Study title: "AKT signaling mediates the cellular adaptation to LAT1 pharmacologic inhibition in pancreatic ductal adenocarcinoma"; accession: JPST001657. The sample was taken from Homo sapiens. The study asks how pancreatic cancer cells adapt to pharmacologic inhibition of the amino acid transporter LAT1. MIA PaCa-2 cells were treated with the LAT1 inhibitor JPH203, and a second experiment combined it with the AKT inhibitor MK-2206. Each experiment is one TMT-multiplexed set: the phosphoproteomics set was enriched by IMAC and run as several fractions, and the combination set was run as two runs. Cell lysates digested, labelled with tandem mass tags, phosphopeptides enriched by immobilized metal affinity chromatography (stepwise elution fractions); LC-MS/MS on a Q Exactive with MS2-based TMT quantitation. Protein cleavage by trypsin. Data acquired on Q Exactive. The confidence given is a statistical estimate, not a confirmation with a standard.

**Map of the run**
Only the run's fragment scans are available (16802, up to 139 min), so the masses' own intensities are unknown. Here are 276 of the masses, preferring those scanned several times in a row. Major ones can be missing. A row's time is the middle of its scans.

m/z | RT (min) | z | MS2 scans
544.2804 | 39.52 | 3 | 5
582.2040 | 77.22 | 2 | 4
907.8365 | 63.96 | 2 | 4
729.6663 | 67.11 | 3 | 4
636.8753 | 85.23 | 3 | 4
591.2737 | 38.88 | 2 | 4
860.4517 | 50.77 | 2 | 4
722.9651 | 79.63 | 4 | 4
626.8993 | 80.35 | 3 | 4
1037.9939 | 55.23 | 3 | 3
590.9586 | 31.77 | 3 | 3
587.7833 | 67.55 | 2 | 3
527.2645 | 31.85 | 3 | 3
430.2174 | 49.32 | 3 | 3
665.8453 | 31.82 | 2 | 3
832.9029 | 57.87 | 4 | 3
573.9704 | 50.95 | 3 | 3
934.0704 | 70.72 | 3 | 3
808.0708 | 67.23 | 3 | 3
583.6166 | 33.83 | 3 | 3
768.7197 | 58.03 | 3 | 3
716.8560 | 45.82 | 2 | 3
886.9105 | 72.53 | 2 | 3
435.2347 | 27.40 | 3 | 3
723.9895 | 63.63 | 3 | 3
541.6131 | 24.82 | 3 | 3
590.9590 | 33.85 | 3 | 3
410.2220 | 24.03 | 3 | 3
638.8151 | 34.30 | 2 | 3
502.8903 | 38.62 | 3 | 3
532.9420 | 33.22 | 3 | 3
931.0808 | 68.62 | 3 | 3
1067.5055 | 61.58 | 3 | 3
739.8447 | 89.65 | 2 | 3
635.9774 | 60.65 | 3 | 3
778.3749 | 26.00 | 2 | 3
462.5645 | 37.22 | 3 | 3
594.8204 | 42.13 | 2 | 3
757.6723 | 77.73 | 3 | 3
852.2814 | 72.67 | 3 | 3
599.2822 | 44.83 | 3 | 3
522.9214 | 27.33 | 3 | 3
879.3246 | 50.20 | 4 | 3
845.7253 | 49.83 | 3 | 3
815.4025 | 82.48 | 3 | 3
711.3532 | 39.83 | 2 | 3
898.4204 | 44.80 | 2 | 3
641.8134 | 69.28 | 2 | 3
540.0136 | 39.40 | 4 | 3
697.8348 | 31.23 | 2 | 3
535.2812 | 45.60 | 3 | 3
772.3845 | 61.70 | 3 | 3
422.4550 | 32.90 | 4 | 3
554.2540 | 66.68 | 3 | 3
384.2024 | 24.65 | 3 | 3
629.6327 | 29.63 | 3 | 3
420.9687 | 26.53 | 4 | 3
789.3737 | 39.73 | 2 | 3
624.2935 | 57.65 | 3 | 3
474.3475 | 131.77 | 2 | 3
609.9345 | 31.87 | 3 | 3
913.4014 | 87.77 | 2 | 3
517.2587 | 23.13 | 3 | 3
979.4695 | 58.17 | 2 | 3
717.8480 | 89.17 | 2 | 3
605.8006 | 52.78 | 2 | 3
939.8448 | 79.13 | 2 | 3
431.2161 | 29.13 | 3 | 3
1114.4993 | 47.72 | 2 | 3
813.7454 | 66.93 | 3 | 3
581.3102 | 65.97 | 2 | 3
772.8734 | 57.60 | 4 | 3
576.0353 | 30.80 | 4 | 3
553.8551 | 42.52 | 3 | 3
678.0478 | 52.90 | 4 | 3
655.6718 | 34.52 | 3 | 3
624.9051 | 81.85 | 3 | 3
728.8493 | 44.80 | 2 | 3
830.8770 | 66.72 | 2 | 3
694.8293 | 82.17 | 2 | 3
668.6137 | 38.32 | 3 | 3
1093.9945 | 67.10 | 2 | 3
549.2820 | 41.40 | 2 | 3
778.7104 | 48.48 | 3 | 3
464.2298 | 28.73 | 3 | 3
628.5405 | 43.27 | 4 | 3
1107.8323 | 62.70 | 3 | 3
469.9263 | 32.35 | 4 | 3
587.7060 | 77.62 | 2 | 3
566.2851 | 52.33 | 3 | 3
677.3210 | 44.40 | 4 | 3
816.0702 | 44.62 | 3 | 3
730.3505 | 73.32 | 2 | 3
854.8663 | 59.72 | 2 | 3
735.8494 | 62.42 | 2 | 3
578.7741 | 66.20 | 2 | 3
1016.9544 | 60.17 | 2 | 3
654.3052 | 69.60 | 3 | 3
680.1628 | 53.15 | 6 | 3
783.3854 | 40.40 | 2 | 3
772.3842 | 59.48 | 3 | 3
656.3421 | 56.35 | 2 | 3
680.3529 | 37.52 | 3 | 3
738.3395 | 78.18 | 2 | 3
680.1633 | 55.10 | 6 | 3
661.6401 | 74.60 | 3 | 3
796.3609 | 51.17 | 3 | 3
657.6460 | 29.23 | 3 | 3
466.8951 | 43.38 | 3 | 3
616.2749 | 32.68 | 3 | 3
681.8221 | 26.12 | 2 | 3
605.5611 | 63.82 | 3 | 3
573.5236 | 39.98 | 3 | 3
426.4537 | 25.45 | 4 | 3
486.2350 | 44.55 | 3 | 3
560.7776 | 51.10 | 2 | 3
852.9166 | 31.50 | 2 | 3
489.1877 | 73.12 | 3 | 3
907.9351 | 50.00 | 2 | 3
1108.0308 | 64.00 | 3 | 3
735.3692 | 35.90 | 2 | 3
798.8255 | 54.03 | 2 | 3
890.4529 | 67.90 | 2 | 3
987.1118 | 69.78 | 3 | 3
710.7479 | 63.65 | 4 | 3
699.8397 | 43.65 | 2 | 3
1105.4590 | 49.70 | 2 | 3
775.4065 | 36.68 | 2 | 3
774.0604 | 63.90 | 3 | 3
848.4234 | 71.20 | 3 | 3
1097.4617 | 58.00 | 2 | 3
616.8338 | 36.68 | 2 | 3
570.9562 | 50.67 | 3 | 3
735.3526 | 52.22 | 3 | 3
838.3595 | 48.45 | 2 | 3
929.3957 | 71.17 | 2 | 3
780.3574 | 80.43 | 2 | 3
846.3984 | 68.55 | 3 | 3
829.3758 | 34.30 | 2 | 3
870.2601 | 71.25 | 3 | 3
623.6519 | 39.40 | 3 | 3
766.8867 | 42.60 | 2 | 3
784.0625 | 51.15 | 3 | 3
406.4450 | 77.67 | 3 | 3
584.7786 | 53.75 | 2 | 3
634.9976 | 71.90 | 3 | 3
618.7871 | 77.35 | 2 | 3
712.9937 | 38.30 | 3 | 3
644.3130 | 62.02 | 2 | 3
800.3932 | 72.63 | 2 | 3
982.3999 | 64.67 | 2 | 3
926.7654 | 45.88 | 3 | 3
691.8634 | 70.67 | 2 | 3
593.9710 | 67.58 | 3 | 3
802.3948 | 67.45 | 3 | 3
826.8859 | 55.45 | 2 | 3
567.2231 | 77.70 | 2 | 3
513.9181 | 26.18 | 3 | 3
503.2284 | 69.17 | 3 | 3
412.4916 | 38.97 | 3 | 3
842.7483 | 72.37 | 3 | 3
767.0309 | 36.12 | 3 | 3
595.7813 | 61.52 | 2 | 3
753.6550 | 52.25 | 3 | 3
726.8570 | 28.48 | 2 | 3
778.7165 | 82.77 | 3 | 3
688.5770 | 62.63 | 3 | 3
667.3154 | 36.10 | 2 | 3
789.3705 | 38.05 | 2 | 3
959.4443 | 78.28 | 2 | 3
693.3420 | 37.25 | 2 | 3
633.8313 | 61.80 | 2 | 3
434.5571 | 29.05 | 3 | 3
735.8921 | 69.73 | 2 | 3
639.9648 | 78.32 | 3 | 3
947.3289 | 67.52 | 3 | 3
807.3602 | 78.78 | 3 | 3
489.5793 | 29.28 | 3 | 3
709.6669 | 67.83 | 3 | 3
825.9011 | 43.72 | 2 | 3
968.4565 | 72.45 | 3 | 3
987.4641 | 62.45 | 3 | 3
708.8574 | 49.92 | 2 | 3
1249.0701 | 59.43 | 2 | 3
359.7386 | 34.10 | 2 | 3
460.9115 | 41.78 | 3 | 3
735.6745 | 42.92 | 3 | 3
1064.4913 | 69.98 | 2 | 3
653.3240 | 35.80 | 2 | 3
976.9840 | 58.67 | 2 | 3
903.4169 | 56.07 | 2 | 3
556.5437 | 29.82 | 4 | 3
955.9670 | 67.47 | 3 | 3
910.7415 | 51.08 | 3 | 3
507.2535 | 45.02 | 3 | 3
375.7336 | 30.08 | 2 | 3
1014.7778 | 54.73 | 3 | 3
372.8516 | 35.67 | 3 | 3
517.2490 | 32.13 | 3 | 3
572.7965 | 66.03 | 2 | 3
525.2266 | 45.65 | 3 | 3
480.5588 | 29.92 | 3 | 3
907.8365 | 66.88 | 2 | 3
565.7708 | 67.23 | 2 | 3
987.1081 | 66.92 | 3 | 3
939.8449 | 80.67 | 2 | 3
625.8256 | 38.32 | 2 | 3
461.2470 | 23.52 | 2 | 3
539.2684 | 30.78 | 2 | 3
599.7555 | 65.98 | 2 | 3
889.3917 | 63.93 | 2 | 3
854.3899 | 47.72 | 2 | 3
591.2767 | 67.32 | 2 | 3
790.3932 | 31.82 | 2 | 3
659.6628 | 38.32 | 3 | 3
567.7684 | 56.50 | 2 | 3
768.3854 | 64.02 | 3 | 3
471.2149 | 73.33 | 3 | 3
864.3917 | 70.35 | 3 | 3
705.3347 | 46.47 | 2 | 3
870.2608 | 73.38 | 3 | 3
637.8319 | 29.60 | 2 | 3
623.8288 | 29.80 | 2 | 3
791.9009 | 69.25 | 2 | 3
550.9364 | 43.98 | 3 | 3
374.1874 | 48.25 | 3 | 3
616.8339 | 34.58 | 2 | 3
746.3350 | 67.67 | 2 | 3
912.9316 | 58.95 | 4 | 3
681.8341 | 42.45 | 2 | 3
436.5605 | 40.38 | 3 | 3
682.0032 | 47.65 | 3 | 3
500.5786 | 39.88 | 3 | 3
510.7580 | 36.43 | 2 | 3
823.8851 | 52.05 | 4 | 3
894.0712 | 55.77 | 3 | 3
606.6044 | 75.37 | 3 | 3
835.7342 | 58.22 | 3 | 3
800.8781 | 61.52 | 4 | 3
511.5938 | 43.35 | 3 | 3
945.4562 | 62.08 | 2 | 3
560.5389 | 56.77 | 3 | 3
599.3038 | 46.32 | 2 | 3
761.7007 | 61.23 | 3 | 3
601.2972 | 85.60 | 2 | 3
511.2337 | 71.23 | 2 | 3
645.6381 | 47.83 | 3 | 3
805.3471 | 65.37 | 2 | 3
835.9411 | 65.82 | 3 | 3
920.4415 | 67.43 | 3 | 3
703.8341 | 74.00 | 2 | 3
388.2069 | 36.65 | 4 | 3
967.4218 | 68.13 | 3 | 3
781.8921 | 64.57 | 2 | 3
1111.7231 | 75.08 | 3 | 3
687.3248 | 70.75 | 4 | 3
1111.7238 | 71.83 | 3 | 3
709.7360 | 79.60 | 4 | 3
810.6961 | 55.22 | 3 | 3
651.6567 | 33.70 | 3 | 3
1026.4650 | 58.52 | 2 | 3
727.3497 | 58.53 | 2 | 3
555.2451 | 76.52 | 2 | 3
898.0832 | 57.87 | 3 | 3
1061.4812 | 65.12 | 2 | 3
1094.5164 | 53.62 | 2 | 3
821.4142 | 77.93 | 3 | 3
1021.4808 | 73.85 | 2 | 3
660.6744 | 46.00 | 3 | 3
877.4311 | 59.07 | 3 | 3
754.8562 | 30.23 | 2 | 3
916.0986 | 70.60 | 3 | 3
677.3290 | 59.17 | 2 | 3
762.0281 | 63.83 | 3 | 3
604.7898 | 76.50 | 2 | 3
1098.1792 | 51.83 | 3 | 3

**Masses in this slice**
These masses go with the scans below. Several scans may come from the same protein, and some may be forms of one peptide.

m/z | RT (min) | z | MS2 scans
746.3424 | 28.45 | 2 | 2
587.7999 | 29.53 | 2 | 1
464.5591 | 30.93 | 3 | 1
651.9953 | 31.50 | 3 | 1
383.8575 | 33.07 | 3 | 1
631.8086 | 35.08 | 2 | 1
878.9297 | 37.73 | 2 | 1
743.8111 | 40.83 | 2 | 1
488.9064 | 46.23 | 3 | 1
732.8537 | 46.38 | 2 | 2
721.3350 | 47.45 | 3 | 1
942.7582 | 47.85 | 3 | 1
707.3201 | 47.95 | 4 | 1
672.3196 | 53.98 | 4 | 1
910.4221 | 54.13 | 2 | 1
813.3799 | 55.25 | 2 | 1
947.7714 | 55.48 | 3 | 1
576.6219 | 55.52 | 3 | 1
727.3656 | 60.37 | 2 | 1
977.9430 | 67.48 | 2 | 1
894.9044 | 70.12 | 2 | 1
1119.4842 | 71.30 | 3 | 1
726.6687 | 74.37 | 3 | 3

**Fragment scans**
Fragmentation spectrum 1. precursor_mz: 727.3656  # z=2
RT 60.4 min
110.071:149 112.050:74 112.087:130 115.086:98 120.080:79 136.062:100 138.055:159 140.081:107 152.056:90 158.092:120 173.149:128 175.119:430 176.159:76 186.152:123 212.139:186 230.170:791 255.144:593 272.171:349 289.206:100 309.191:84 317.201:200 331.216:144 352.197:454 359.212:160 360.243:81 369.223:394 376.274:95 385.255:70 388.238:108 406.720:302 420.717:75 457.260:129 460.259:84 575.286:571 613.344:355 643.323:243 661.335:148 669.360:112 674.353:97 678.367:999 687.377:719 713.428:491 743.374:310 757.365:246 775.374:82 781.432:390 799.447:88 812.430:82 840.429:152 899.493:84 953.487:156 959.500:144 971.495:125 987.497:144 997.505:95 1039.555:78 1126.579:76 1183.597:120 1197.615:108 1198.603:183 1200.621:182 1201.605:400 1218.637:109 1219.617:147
Peak labels:
mz,ion
112.087,imm. R-NH3
158.092,y1-NH3
175.119,y1
230.170,intact tag
255.144,y2-NH3
272.171,y2
289.206,a1
317.201,b1
360.243,a2
385.255,y3
388.238,b2
457.260,b3-H3PO4
643.323,b5-H3PO4
713.428,y6
757.365,b6-H3PO4
899.493,y8
971.495,b8-H3PO4
1039.555,y10-H3PO4
Top candidate: (+229.16)-SAS(+79.97)ADNLTLPR
Match confidence: high

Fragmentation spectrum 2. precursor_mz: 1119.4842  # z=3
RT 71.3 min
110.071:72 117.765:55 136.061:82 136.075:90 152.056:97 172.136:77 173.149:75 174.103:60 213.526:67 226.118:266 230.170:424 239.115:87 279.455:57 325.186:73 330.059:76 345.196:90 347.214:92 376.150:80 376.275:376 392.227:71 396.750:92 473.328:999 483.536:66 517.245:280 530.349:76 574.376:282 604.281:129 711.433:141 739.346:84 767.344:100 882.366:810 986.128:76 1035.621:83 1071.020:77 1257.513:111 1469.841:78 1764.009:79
Peak labels:
mz,ion
110.071,imm. H
136.075,imm. Y
226.118,internal PQ
230.170,intact tag
239.115,internal HT
325.186,internal PQV
345.196,b1
347.214,y4-H2O^2
376.150,internal YDP
376.275,y1
396.750,y5-H2O^2
473.328,y2
517.245,b3
574.376,y3
604.281,b4
711.433,y4
739.346,a5
767.344,b5
882.366,b6
1035.621,y7
1257.513,b9
Top candidate: (+229.16)-DGDSYDPYDFS(+79.97)DTEEEM(+15.99)PQVHTPK(+229.16)
Match confidence: low
Lower-ranked matches: (+229.16)-DGDSYDPYDFSDT(+79.97)EEEM(+15.99)PQVHTPK(+229.16) (very low)

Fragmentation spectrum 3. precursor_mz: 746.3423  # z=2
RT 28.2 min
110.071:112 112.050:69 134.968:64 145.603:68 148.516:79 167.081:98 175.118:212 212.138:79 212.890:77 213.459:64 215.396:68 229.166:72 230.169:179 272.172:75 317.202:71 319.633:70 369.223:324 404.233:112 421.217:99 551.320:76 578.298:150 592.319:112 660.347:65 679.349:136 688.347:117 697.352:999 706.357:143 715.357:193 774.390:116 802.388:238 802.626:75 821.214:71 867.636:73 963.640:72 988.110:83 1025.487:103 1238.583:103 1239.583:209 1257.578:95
Peak labels:
mz,ion
110.071,imm. H
175.118,y1
230.169,intact tag
272.172,y2
317.202,b1
369.223,y3
404.233,b2
578.298,b4
592.319,y6-H3PO4
679.349,y7-H3PO4
697.352,precursor-H3PO4^2
715.357,b5
774.390,a6
802.388,b6
1025.487,b9-H3PO4
Top candidate: (+229.16)-SSSSHSPGS(+79.97)PPR
Match confidence: high

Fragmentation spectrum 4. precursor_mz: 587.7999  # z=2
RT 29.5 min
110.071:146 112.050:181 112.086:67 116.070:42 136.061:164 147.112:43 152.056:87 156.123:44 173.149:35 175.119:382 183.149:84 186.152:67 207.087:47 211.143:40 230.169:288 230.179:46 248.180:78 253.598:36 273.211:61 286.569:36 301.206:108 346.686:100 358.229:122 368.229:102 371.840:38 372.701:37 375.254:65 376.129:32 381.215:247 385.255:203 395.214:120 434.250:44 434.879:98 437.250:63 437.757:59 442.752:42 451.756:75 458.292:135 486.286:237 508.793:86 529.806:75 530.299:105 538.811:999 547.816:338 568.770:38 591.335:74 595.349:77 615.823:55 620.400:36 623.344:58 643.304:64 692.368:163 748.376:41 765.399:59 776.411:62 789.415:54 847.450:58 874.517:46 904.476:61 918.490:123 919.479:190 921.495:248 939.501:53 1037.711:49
Peak labels:
mz,ion
110.071,imm. H
112.086,imm. R-NH3
175.119,y1
183.149,internal PL-CO
211.143,internal PL
230.169,intact tag
273.211,a1
301.206,b1
346.686,b5-H3PO4^2
358.229,b2
368.229,y3-NH3
385.255,y3
395.214,b6-H3PO4^2
451.756,b7-H3PO4^2
458.292,a3
486.286,b3
538.811,precursor-H3PO4^2
591.335,y5-H3PO4
595.349,a4
623.344,b4
692.368,b5-H3PO4
776.411,y7-H3PO4
789.415,b6-H3PO4
Top candidate: (+229.16)-AGQHS(+79.97)PLR
Match confidence: high

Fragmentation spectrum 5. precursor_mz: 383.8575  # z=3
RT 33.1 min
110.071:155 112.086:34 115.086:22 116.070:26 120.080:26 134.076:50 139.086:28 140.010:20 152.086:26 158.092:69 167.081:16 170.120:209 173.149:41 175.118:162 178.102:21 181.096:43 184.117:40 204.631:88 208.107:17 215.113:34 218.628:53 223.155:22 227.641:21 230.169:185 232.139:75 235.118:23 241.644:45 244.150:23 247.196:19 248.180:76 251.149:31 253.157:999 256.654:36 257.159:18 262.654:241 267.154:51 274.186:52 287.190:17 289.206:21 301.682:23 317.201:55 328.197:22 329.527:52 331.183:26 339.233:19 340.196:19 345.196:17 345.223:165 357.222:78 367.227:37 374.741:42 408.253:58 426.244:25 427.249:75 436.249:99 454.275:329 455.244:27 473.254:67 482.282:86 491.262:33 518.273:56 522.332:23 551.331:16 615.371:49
Peak labels:
mz,ion
110.071,imm. H
112.086,imm. R-NH3
158.092,y1-NH3
175.118,y1
215.113,y2-NH3
230.169,intact tag
232.139,y2
241.644,y4^2
289.206,a1
317.201,b1
328.197,y3-NH3
345.223,y3
473.254,b3-H3PO4
482.282,y4
Top candidate: (+229.16)-SSS(+79.97)PHLGR
Match confidence: medium
Lower-ranked matches: (+229.16)-SS(+79.97)SPHLGR (very low)

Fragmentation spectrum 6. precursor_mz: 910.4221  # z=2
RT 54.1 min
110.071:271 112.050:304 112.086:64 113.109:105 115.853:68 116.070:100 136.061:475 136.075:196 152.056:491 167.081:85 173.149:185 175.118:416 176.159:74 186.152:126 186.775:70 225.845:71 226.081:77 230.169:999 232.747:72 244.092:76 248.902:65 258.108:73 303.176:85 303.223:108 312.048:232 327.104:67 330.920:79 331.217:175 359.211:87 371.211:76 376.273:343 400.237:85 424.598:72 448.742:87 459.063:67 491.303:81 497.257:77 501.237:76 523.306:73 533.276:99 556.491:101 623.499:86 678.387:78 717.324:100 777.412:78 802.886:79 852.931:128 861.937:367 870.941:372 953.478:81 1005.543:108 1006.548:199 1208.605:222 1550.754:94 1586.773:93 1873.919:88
Peak labels:
mz,ion
112.086,imm. R-NH3
136.075,imm. Y
175.118,y1
230.169,intact tag
303.176,y2
303.223,a1
331.217,b1
400.237,b2-H2O
533.276,b3
678.387,y5
717.324,b5-H3PO4
1005.543,y8
Top candidate: (+229.16)-TSDS(+79.97)DQQAYLVQR
Match confidence: high

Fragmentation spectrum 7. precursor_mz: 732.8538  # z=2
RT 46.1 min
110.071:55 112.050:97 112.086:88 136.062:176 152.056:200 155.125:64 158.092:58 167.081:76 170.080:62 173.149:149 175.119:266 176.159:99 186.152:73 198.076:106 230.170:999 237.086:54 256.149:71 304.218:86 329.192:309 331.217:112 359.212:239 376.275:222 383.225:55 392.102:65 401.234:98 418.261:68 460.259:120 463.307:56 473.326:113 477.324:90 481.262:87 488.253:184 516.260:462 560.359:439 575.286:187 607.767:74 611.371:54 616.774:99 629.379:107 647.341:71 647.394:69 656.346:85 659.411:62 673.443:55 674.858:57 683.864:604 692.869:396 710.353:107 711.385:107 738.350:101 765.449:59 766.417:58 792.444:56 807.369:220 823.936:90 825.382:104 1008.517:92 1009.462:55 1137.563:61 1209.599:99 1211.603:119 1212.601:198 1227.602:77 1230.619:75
Peak labels:
mz,ion
230.170,intact tag
331.217,a1
359.212,b1
376.275,y1
460.259,a2
463.307,y2
488.253,b2
560.359,y3
575.286,b3
629.379,y4-H3PO4
683.864,precursor-H3PO4^2
710.353,a4
738.350,b4
792.444,y5-H3PO4
807.369,b5-H3PO4
1008.517,y7-H3PO4
Top candidate: (+229.16)-EESYS(+79.97)PSK(+229.16)
Match confidence: high

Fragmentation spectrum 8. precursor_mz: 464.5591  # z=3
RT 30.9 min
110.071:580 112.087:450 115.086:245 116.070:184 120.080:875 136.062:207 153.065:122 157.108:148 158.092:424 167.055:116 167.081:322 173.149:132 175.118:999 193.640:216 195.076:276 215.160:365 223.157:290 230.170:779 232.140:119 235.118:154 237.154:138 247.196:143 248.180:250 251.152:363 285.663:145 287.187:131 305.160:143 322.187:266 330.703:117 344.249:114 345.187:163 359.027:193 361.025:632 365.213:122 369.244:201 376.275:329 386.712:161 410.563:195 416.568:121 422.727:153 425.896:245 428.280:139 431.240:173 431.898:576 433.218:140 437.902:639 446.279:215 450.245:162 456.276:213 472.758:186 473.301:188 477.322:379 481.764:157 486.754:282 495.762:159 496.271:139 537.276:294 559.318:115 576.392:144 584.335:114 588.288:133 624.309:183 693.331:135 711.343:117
Peak labels:
mz,ion
112.087,imm. R-NH3
120.080,imm. F
157.108,y1-H2O
158.092,y1-NH3
175.118,y1
193.640,b1^2
230.170,intact tag
237.154,b2^2
305.160,y2-NH3
322.187,y2
422.727,b6-H3PO4^2
431.898,precursor-H3PO4^3
433.218,y3-NH3
450.245,y3
456.276,b2-NH3
473.301,b2
486.754,b7-H3PO4^2
537.276,y4
584.335,b3-NH3
624.309,y5
693.331,y6-H3PO4
Top candidate: (+229.16)-RSQS(+79.97)SSQFR
Match confidence: fairly high
Lower-ranked matches: (+229.16)-RSQSS(+79.97)SQFR (very low)

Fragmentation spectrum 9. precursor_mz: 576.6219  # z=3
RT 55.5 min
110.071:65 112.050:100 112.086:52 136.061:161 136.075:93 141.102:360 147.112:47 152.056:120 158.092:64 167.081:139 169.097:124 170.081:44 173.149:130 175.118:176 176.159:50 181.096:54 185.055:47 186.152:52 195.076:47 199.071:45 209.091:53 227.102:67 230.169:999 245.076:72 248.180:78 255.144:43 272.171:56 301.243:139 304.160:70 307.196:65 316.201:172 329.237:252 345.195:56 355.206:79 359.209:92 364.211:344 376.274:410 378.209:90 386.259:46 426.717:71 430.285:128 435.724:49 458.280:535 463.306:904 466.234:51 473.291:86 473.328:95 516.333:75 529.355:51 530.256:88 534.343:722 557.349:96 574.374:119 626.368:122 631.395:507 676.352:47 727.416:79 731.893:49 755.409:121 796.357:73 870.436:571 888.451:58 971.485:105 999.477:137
Peak labels:
mz,ion
141.102,internal PA-CO
169.097,internal PA
209.091,internal EP-H2O
227.102,internal EP
230.169,intact tag
245.076,internal ED
301.243,a1
307.196,y4-H2O^2
316.201,y4^2
329.237,b1
376.274,y1
430.285,a2
458.280,b2
463.306,y2
516.333,y3-H2O
529.355,a3
534.343,y3
557.349,b3
626.368,b4-H3PO4
631.395,y4
755.409,b5-H3PO4
870.436,b6-H3PO4
999.477,b7-H3PO4
Top candidate: (+229.16)-VEVS(+79.97)EDEPASK(+229.16)
Match confidence: high

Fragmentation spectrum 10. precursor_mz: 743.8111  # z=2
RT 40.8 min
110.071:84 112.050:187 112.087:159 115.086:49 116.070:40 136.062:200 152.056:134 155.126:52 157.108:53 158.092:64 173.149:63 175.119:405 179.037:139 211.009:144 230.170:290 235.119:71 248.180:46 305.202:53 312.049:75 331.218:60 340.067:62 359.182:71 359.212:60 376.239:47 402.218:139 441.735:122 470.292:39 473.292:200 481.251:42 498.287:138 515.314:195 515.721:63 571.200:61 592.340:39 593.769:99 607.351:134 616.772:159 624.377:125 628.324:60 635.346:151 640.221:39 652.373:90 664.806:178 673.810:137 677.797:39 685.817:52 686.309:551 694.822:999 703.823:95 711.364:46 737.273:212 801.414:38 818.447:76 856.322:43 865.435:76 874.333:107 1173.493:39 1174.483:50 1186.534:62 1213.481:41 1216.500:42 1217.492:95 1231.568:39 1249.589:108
Peak labels: no assignments
Top candidate: not identified

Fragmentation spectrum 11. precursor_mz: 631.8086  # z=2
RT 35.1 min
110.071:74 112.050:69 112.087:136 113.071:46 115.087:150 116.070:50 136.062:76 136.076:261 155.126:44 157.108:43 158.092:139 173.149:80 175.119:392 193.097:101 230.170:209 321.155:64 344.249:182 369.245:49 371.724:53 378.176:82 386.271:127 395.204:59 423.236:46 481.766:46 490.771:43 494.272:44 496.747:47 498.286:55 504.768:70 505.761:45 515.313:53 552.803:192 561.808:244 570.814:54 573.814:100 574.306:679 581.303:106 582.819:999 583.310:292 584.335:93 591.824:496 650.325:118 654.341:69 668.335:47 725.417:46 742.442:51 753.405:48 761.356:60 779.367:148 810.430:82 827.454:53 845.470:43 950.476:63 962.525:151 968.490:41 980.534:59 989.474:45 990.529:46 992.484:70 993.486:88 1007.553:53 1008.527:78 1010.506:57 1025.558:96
Peak labels:
mz,ion
112.087,imm. R-NH3
136.076,imm. Y
157.108,y1-H2O
158.092,y1-NH3
175.119,y1
230.170,intact tag
321.155,y2-NH3
378.176,y3-NH3
386.271,b1
395.204,y3
494.272,y4
498.286,b2-NH3
515.313,b2
581.303,y5
582.819,precursor-H3PO4^2
584.335,b3-H3PO4
650.325,y6-H3PO4
779.367,y7-H3PO4
827.454,b6-H3PO4
990.529,b7-H3PO4
Top candidate: (+229.16)-RES(+79.97)SVGYR
Match confidence: fairly high
Lower-ranked matches: (+229.16)-RESS(+79.97)VGYR (very low)

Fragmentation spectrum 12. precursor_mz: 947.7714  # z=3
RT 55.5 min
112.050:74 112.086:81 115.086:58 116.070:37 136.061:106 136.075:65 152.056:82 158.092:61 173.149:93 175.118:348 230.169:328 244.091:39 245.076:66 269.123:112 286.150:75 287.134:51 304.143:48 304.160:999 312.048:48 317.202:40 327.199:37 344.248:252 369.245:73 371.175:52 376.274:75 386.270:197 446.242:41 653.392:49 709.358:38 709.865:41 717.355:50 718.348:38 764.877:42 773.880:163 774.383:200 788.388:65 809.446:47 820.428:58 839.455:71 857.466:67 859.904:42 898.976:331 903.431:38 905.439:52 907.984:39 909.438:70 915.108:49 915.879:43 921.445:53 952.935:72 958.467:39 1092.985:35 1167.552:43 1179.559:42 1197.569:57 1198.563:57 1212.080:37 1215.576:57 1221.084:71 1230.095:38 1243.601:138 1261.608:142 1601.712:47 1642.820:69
Peak labels:
mz,ion
112.086,imm. R-NH3
158.092,y1-NH3
175.118,y1
230.169,intact tag
244.091,internal ADG
245.076,internal DE
286.150,y2-H2O
287.134,y2-NH3
304.160,y2
327.199,b4-H3PO4^2
386.270,b1
653.392,b4-H3PO4
709.358,y13^2
709.865,y13^2 iso1
717.355,y7
764.877,y14-H2O^2
773.880,y14^2
774.383,y14^2 iso1
788.388,y8
839.455,b6-H3PO4
859.904,y16^2
915.108,precursor-H3PO4^3
952.935,y18^2
1197.569,b10-H3PO4
1198.563,b10-H3PO4 iso1
1243.601,y12-H2O
1261.608,y12
Top candidate: (+229.16)-RPS(+79.97)TADGEGDERPFTQAGLGADER
Match confidence: low
Lower-ranked matches: (+229.16)-RPST(+79.97)ADGEGDERPFTQAGLGADER (low)

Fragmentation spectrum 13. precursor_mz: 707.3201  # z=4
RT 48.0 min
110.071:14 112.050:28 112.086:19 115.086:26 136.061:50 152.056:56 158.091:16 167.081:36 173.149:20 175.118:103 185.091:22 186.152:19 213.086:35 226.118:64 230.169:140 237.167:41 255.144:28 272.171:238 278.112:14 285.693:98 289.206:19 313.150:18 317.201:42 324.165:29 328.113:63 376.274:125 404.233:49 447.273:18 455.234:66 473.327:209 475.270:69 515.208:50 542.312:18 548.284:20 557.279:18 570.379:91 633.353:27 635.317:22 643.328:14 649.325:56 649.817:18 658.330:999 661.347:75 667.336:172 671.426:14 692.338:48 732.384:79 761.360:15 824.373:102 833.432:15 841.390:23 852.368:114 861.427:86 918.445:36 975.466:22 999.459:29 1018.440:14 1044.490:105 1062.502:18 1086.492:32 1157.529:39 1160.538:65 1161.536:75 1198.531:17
Peak labels:
mz,ion
230.169,intact tag
237.167,y2^2
285.693,y3^2
289.206,a1
313.150,internal PQS
317.201,b1
328.113,internal DPD
376.274,y1
404.233,b2
473.327,y2
515.208,internal PQSSD
548.284,b4
557.279,y8^2
570.379,y3
635.317,b5
671.426,y4
692.338,b6
824.373,a7
852.368,b7
1018.440,b9-H3PO4
Top candidate: (+229.16)-SSGSSGC(+57.02)PS(+79.97)PTPQSSDPDDTPPK(+229.16)
Match confidence: low
Lower-ranked matches: (+229.16)-SSGSSGC(+57.02)PSPT(+79.97)PQSSDPDDTPPK(+229.16) (very low); (+229.16)-SSGSSGC(+57.02)PSPTPQSS(+79.97)DPDDTPPK(+229.16) (very low); (+229.16)-SSGSSGC(+57.02)PSPTPQS(+79.97)SDPDDTPPK(+229.16) (very low)

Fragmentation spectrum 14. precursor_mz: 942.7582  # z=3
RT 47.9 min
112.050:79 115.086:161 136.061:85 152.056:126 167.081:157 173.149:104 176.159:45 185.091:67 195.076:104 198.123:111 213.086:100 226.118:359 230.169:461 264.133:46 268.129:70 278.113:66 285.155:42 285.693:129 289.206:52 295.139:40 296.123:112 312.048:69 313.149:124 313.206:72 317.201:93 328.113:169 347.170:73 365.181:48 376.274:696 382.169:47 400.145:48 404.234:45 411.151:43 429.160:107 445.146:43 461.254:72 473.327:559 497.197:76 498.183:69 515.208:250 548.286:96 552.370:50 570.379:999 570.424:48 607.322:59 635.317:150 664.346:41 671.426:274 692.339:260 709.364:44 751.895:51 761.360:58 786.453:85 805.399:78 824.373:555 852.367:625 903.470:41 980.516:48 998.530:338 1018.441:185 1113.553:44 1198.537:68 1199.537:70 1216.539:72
Peak labels:
mz,ion
185.091,internal DP-CO
198.123,internal PQ-CO
213.086,internal DP
226.118,internal PQ
230.169,intact tag
285.693,y3^2
289.206,a1
295.139,internal PQS-H2O
313.149,internal PQS
317.201,b1
328.113,internal DPD
376.274,y1
404.234,b2
429.160,internal PDDT
461.254,b3
473.327,y2
515.208,internal PQSSD
548.286,b4
552.370,y3-H2O
570.379,y3
607.322,a5
635.317,b5
664.346,a6
671.426,y4
692.339,b6
786.453,y5
824.373,a7
852.367,b7
980.516,y7-H2O
998.530,y7
1018.441,b9-H3PO4
1113.553,y8
1216.539,b11-H3PO4
Top candidate: (+229.16)-SSGSSGC(+57.02)PS(+79.97)PTPQSSDPDDTPPK(+229.16)
Match confidence: medium
Lower-ranked matches: (+229.16)-SSGSSGC(+57.02)PSPT(+79.97)PQSSDPDDTPPK(+229.16) (very low)

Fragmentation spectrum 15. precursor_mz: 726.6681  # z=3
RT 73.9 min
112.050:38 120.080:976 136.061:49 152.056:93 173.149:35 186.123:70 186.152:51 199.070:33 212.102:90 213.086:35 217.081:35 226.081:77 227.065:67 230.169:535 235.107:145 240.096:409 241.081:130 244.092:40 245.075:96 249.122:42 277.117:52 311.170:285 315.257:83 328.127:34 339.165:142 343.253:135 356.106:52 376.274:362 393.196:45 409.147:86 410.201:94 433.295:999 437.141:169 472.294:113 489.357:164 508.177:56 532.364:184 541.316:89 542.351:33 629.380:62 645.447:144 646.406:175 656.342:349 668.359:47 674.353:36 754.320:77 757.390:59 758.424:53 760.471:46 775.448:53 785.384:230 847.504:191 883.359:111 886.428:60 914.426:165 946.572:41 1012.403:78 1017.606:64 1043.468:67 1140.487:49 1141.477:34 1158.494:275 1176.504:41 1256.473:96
Peak labels:
mz,ion
120.080,imm. F
217.081,internal DE-CO
226.081,internal EN-H2O
227.065,internal DE-H2O
230.169,intact tag
244.092,internal EN
245.075,internal DE
249.122,internal FE-CO
277.117,internal FE
315.257,a1
343.253,b1
376.274,y1
433.295,y2
472.294,b2
532.364,y3
541.316,b3-H3PO4
629.380,y4-NH3
646.406,y4
656.342,b4-H3PO4
754.320,b4
758.424,y5-NH3
775.448,y5
785.384,b5-H3PO4
883.359,b5
914.426,b6-H3PO4
1012.403,b6
1043.468,b7-H3PO4
1158.494,b8-H3PO4
1256.473,b8
Top candidate: (+229.16)-IES(+79.97)DEEEDFENVGK(+229.16)
Match confidence: high

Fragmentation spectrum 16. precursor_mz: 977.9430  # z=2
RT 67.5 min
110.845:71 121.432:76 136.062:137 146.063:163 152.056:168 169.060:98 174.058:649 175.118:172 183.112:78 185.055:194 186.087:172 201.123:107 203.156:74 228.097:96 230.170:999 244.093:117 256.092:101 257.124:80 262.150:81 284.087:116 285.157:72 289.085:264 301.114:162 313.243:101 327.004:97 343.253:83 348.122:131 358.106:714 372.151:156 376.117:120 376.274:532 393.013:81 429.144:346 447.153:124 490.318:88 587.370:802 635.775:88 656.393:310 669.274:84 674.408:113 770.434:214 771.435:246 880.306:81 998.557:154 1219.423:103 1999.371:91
Peak labels:
mz,ion
146.063,a1
174.058,b1
186.087,internal GQ
230.170,intact tag
244.093,internal QD
257.124,internal AGQ
289.085,b2
301.114,internal GQD
348.122,a3
358.106,b3-H2O
372.151,internal AGQD
376.117,b3
376.274,y1
429.144,b4-H2O
447.153,b4
490.318,y2
587.370,y3
656.393,y4-H3PO4
770.434,y5-H3PO4
Top candidate: (+42.01)-MDSAGQDINLNS(+79.97)PNK(+229.16)
Match confidence: high

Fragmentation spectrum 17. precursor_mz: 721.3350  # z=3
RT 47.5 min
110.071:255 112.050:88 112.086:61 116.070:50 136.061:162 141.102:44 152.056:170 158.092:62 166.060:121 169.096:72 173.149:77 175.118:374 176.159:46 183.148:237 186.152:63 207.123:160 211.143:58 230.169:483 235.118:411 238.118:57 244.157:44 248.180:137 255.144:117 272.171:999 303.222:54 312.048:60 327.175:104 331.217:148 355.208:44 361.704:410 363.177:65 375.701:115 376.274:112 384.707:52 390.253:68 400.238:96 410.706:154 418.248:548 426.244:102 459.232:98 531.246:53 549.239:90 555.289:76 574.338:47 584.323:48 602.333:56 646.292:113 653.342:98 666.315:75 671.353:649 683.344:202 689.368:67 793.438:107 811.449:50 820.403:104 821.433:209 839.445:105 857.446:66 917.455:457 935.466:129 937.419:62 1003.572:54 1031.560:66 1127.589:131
Peak labels:
mz,ion
110.071,imm. H
112.086,imm. R-NH3
141.102,internal PA-CO
158.092,y1-NH3
169.096,internal PA
175.118,y1
183.148,internal PL-CO
207.123,internal PH-CO
211.143,internal PL
230.169,intact tag
235.118,internal PH
255.144,y2-NH3
272.171,y2
303.222,a1
331.217,b1
355.208,y3-H3PO4
363.177,internal PHQ
390.253,a2
400.238,b2-H2O
410.706,y7-H3PO4^2
418.248,b2
426.244,y4-H3PO4
459.232,y8-H3PO4^2
555.289,y5-H3PO4
574.338,a4
584.323,b4-H2O
602.333,b4
671.353,b5-H3PO4
683.344,y6-H3PO4
820.403,y7-H3PO4
839.445,b7-H3PO4
917.455,y8-H3PO4
937.419,b7
1127.589,y10-H3PO4
Top candidate: (+229.16)-TSPSS(+79.97)PAPLPHQEAT(+79.97)PR
Match confidence: fairly high

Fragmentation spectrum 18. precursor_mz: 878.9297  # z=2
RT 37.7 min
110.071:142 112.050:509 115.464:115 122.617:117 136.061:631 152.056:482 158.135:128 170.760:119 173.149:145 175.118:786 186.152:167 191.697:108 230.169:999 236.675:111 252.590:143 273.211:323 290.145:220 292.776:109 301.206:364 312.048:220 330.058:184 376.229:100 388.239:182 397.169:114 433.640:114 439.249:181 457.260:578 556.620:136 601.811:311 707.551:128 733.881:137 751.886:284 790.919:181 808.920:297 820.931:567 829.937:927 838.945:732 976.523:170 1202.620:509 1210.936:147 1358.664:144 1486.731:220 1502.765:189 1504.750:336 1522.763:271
Peak labels:
mz,ion
175.118,y1
230.169,intact tag
273.211,a1
290.145,y2
301.206,b1
388.239,b2
457.260,b3-H3PO4
601.811,y8^2
829.937,precursor-H3PO4^2
976.523,y6
1202.620,y8
1358.664,y10-H3PO4
Top candidate: (+229.16)-ASS(+79.97)PEK(+229.16)AEEDR
Match confidence: high

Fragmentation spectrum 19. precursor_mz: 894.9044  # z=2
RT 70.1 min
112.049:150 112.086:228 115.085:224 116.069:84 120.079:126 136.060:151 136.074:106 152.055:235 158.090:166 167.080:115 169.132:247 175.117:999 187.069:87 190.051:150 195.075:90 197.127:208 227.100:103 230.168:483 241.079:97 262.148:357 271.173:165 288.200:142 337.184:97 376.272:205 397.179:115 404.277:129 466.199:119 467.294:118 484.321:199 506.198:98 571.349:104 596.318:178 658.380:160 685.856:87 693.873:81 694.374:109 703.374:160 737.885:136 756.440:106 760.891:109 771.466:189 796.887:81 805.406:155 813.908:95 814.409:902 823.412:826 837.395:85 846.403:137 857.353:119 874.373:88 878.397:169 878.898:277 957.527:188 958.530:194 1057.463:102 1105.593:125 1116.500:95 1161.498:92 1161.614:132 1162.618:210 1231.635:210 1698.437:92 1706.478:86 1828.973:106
Peak labels:
mz,ion
112.086,imm. R-NH3
120.079,imm. F
158.090,y1-NH3
175.117,y1
190.051,b1
241.079,b2-CH4SO
271.173,y2-NH3
288.200,y2
397.179,b3-CH4SO
467.294,y4-NH3
484.321,y4
571.349,y5
658.380,y6
693.873,y13-H3PO4^2
694.374,y13-H3PO4^2 iso1
771.466,y7
957.527,y9
958.530,y9 iso1
1161.614,y11
Top candidate: (+42.01)-M(+15.99)DRS(+79.97)GFGEISSPVIR
Match confidence: high

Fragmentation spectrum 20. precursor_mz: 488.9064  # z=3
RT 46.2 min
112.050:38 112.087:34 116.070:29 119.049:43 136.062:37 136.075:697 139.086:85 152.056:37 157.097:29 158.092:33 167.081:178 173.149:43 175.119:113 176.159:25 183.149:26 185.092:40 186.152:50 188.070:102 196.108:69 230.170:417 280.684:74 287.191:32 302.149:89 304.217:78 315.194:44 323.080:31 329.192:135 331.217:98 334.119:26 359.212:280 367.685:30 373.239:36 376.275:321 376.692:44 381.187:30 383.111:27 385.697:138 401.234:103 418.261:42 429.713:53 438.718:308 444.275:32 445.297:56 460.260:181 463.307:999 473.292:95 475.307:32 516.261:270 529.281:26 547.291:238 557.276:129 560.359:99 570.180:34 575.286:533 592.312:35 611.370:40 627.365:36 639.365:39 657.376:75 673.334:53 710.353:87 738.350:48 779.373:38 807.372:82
Same neutral mass as scan 7, at another charge and at about the same time. Shared peaks include scan 7's b1, b3, b4, y1, y2 and y3.
Peak labels:
mz,ion
136.075,imm. Y
157.097,internal PS-CO
167.081,internal PS-H2O
185.092,internal PS
230.170,intact tag
280.684,y3^2
315.194,y4-H3PO4^2
331.217,a1
359.212,b1
376.275,y1
445.297,y2-H2O
460.260,a2
463.307,y2
547.291,a3
557.276,b3-H2O
560.359,y3
575.286,b3
710.353,a4
738.350,b4
807.372,b5-H3PO4
Top candidate: (+229.16)-EESYS(+79.97)PSK(+229.16)
Match confidence: high

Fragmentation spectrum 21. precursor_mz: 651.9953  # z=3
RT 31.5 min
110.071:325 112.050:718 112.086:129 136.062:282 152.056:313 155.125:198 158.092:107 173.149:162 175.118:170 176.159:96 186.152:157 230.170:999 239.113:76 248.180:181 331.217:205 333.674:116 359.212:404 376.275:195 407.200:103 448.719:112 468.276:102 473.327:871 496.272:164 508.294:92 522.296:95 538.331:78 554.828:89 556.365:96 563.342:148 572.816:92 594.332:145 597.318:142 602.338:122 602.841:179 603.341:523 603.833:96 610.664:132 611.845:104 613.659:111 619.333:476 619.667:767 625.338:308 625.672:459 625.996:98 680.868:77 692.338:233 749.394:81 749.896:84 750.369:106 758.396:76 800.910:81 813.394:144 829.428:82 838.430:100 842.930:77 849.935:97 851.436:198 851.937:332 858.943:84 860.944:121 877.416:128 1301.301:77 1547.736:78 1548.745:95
Peak labels:
mz,ion
110.071,imm. H
112.086,imm. R-NH3
230.170,intact tag
331.217,a1
333.674,b4-H2O^2
359.212,b1
376.275,y1
407.200,b5^2
448.719,b6-H2O^2
468.276,a2
473.327,y2
496.272,b2
556.365,y3-H3PO4
597.318,b3
619.333,precursor-H3PO4^3
619.667,precursor-H3PO4^3 iso1
680.868,y10-H3PO4^2
692.338,b10-H3PO4^2
749.394,y11-H3PO4^2
749.896,y11-H3PO4^2 iso1
813.394,b5
Top candidate: (+229.16)-EHTSETTERT(+79.97)PK(+229.16)
Match confidence: medium
Lower-ranked matches: (+229.16)-EHTSET(+79.97)TERTPK(+229.16) (very low)

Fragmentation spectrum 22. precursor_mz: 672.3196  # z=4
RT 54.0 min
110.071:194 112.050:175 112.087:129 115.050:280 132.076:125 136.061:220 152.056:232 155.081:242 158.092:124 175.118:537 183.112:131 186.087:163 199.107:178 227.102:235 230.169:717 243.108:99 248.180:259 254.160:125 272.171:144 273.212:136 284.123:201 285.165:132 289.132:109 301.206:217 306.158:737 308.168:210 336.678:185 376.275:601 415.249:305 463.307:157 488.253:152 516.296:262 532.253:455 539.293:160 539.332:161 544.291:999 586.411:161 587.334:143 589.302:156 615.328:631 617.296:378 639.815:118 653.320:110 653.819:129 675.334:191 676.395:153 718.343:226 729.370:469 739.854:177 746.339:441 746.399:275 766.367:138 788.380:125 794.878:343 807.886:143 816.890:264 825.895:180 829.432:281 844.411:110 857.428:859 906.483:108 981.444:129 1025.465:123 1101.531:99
Peak labels:
mz,ion
112.087,imm. R-NH3
115.050,internal GG
155.081,internal GP
158.092,y1-NH3
175.118,y1
186.087,internal GQ
199.107,internal PE-CO
227.102,internal PE
230.169,intact tag
243.108,internal GGQ
254.160,internal PR
273.212,a1
284.123,internal GPE
289.132,y2-NH3
301.206,b1
306.158,y2
415.249,b2
516.296,a3
532.253,y4
544.291,b3
587.334,a4
615.328,b4
639.815,y11-H3PO4^2
675.334,y12-H3PO4^2
729.370,b6
739.854,y13-H3PO4^2
788.380,y14-H3PO4^2
816.890,y15-H3PO4^2
829.432,a7
857.428,b7
1025.465,y9-H3PO4
Top candidate: (+229.16)-ANEAGGQVGPEAPRPPETS(+79.97)PEMR
Match confidence: fairly high
Lower-ranked matches: (+229.16)-ANEAGGQVGPEAPRPPET(+79.97)SPEMR (very low)

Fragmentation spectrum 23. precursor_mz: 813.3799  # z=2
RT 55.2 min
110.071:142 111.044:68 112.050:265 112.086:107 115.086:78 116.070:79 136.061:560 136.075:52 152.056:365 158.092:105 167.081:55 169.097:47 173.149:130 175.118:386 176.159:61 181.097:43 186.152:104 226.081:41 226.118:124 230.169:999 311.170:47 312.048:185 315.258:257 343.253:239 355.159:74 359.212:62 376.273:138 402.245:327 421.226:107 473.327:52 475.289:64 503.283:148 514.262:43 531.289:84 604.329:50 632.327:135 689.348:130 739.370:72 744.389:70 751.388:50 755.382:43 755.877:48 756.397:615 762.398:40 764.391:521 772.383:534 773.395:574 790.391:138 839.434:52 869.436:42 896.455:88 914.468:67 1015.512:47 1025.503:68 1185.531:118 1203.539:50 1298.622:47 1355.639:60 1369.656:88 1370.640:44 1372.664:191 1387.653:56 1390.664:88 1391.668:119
Peak labels:
mz,ion
112.086,imm. R-NH3
158.092,y1-NH3
175.118,y1
226.118,internal PQ
230.169,intact tag
315.258,a1
343.253,b1
355.159,internal PQE
402.245,y4
475.289,a2
503.283,b2
514.262,y5-NH3
531.289,y5
604.329,a3
632.327,b3
689.348,b4
739.370,y7-NH3
756.397,y7
764.391,precursor-H3PO4^2
772.383,b5-H3PO4
839.434,y8-H3PO4
869.436,b6-H3PO4
896.455,y9-H3PO4
1025.503,y10-H3PO4
1185.531,y11-H3PO4
Top candidate: (+229.16)-LC(+57.02)EGT(+79.97)PQEGGLR
Match confidence: high

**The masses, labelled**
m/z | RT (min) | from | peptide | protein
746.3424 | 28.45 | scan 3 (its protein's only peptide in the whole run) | (+229.16)-SSSSHSPGS(+79.97)PPR | ATP7B (rests on one peptide)
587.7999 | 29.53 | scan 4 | (+229.16)-AGQHS(+79.97)PLR | SENP3
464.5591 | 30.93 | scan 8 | (+229.16)-RSQS(+79.97)SSQFR (site uncertain) | PPP2R5E
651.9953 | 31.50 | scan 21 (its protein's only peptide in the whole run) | (+229.16)-EHTSETTERT(+79.97)PK(+229.16) (site uncertain) | CENPF (rests on one peptide)
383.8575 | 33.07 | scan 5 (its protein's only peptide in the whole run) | (+229.16)-SSS(+79.97)PHLGR (site uncertain) | TTBK2 (rests on one peptide)
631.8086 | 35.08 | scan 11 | (+229.16)-RES(+79.97)SVGYR (site uncertain) | RIN1
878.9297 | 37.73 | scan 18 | (+229.16)-ASS(+79.97)PEK(+229.16)AEEDR | EHBP1L1
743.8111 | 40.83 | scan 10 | unlabelled | -
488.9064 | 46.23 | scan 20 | (+229.16)-EESYS(+79.97)PSK(+229.16) | RSF1
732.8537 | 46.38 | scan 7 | (+229.16)-EESYS(+79.97)PSK(+229.16) | RSF1
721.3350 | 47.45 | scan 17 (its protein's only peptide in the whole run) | (+229.16)-TSPSS(+79.97)PAPLPHQEAT(+79.97)PR | SLC4A2 (rests on one peptide)
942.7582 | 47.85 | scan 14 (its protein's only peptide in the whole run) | (+229.16)-SSGSSGC(+57.02)PS(+79.97)PTPQSSDPDDTPPK(+229.16) (site uncertain) | CBX6 (rests on one peptide)
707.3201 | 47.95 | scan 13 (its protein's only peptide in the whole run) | (+229.16)-SSGSSGC(+57.02)PS(+79.97)PTPQSSDPDDTPPK(+229.16) (site uncertain) | CBX6 (rests on one peptide)
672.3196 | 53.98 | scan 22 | (+229.16)-ANEAGGQVGPEAPRPPETS(+79.97)PEMR (site uncertain) | EHBP1L1
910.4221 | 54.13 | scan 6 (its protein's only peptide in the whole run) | (+229.16)-TSDS(+79.97)DQQAYLVQR | OPTN (rests on one peptide)
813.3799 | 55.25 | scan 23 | (+229.16)-LC(+57.02)EGT(+79.97)PQEGGLR | AHNAK2
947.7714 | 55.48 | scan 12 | (+229.16)-RPS(+79.97)TADGEGDERPFTQAGLGADER (site uncertain) | KATNIP
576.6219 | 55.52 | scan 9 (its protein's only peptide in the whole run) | (+229.16)-VEVS(+79.97)EDEPASK(+229.16) | SURF6 (rests on one peptide)
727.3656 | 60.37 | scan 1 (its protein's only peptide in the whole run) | (+229.16)-SAS(+79.97)ADNLTLPR | CCNY (rests on one peptide)
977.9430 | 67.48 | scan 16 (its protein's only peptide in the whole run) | (+42.01)-MDSAGQDINLNS(+79.97)PNK(+229.16) | TPD52L2 (rests on one peptide)
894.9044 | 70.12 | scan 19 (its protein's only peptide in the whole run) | (+42.01)-M(+15.99)DRS(+79.97)GFGEISSPVIR | NUP107 (rests on one peptide)
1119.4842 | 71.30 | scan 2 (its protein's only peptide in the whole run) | (+229.16)-DGDSYDPYDFS(+79.97)DTEEEM(+15.99)PQVHTPK(+229.16) (site uncertain) | MCM3 (rests on one peptide)
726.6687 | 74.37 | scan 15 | (+229.16)-IES(+79.97)DEEEDFENVGK(+229.16) | RSF1

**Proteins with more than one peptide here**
- Scans 7, 15 and 20: 2 peptides of Remodeling and spacing factor 1 (RSF1, Q96T23). These scans cover residues 469-476 and 1343-1356 of its 1441 residues.
- Scans 18 and 22: 2 peptides of EH domain-binding protein 1-like protein 1 (EHBP1L1, Q8N3D4). These scans cover residues 267-289 and 1015-1025 of its 1523 residues.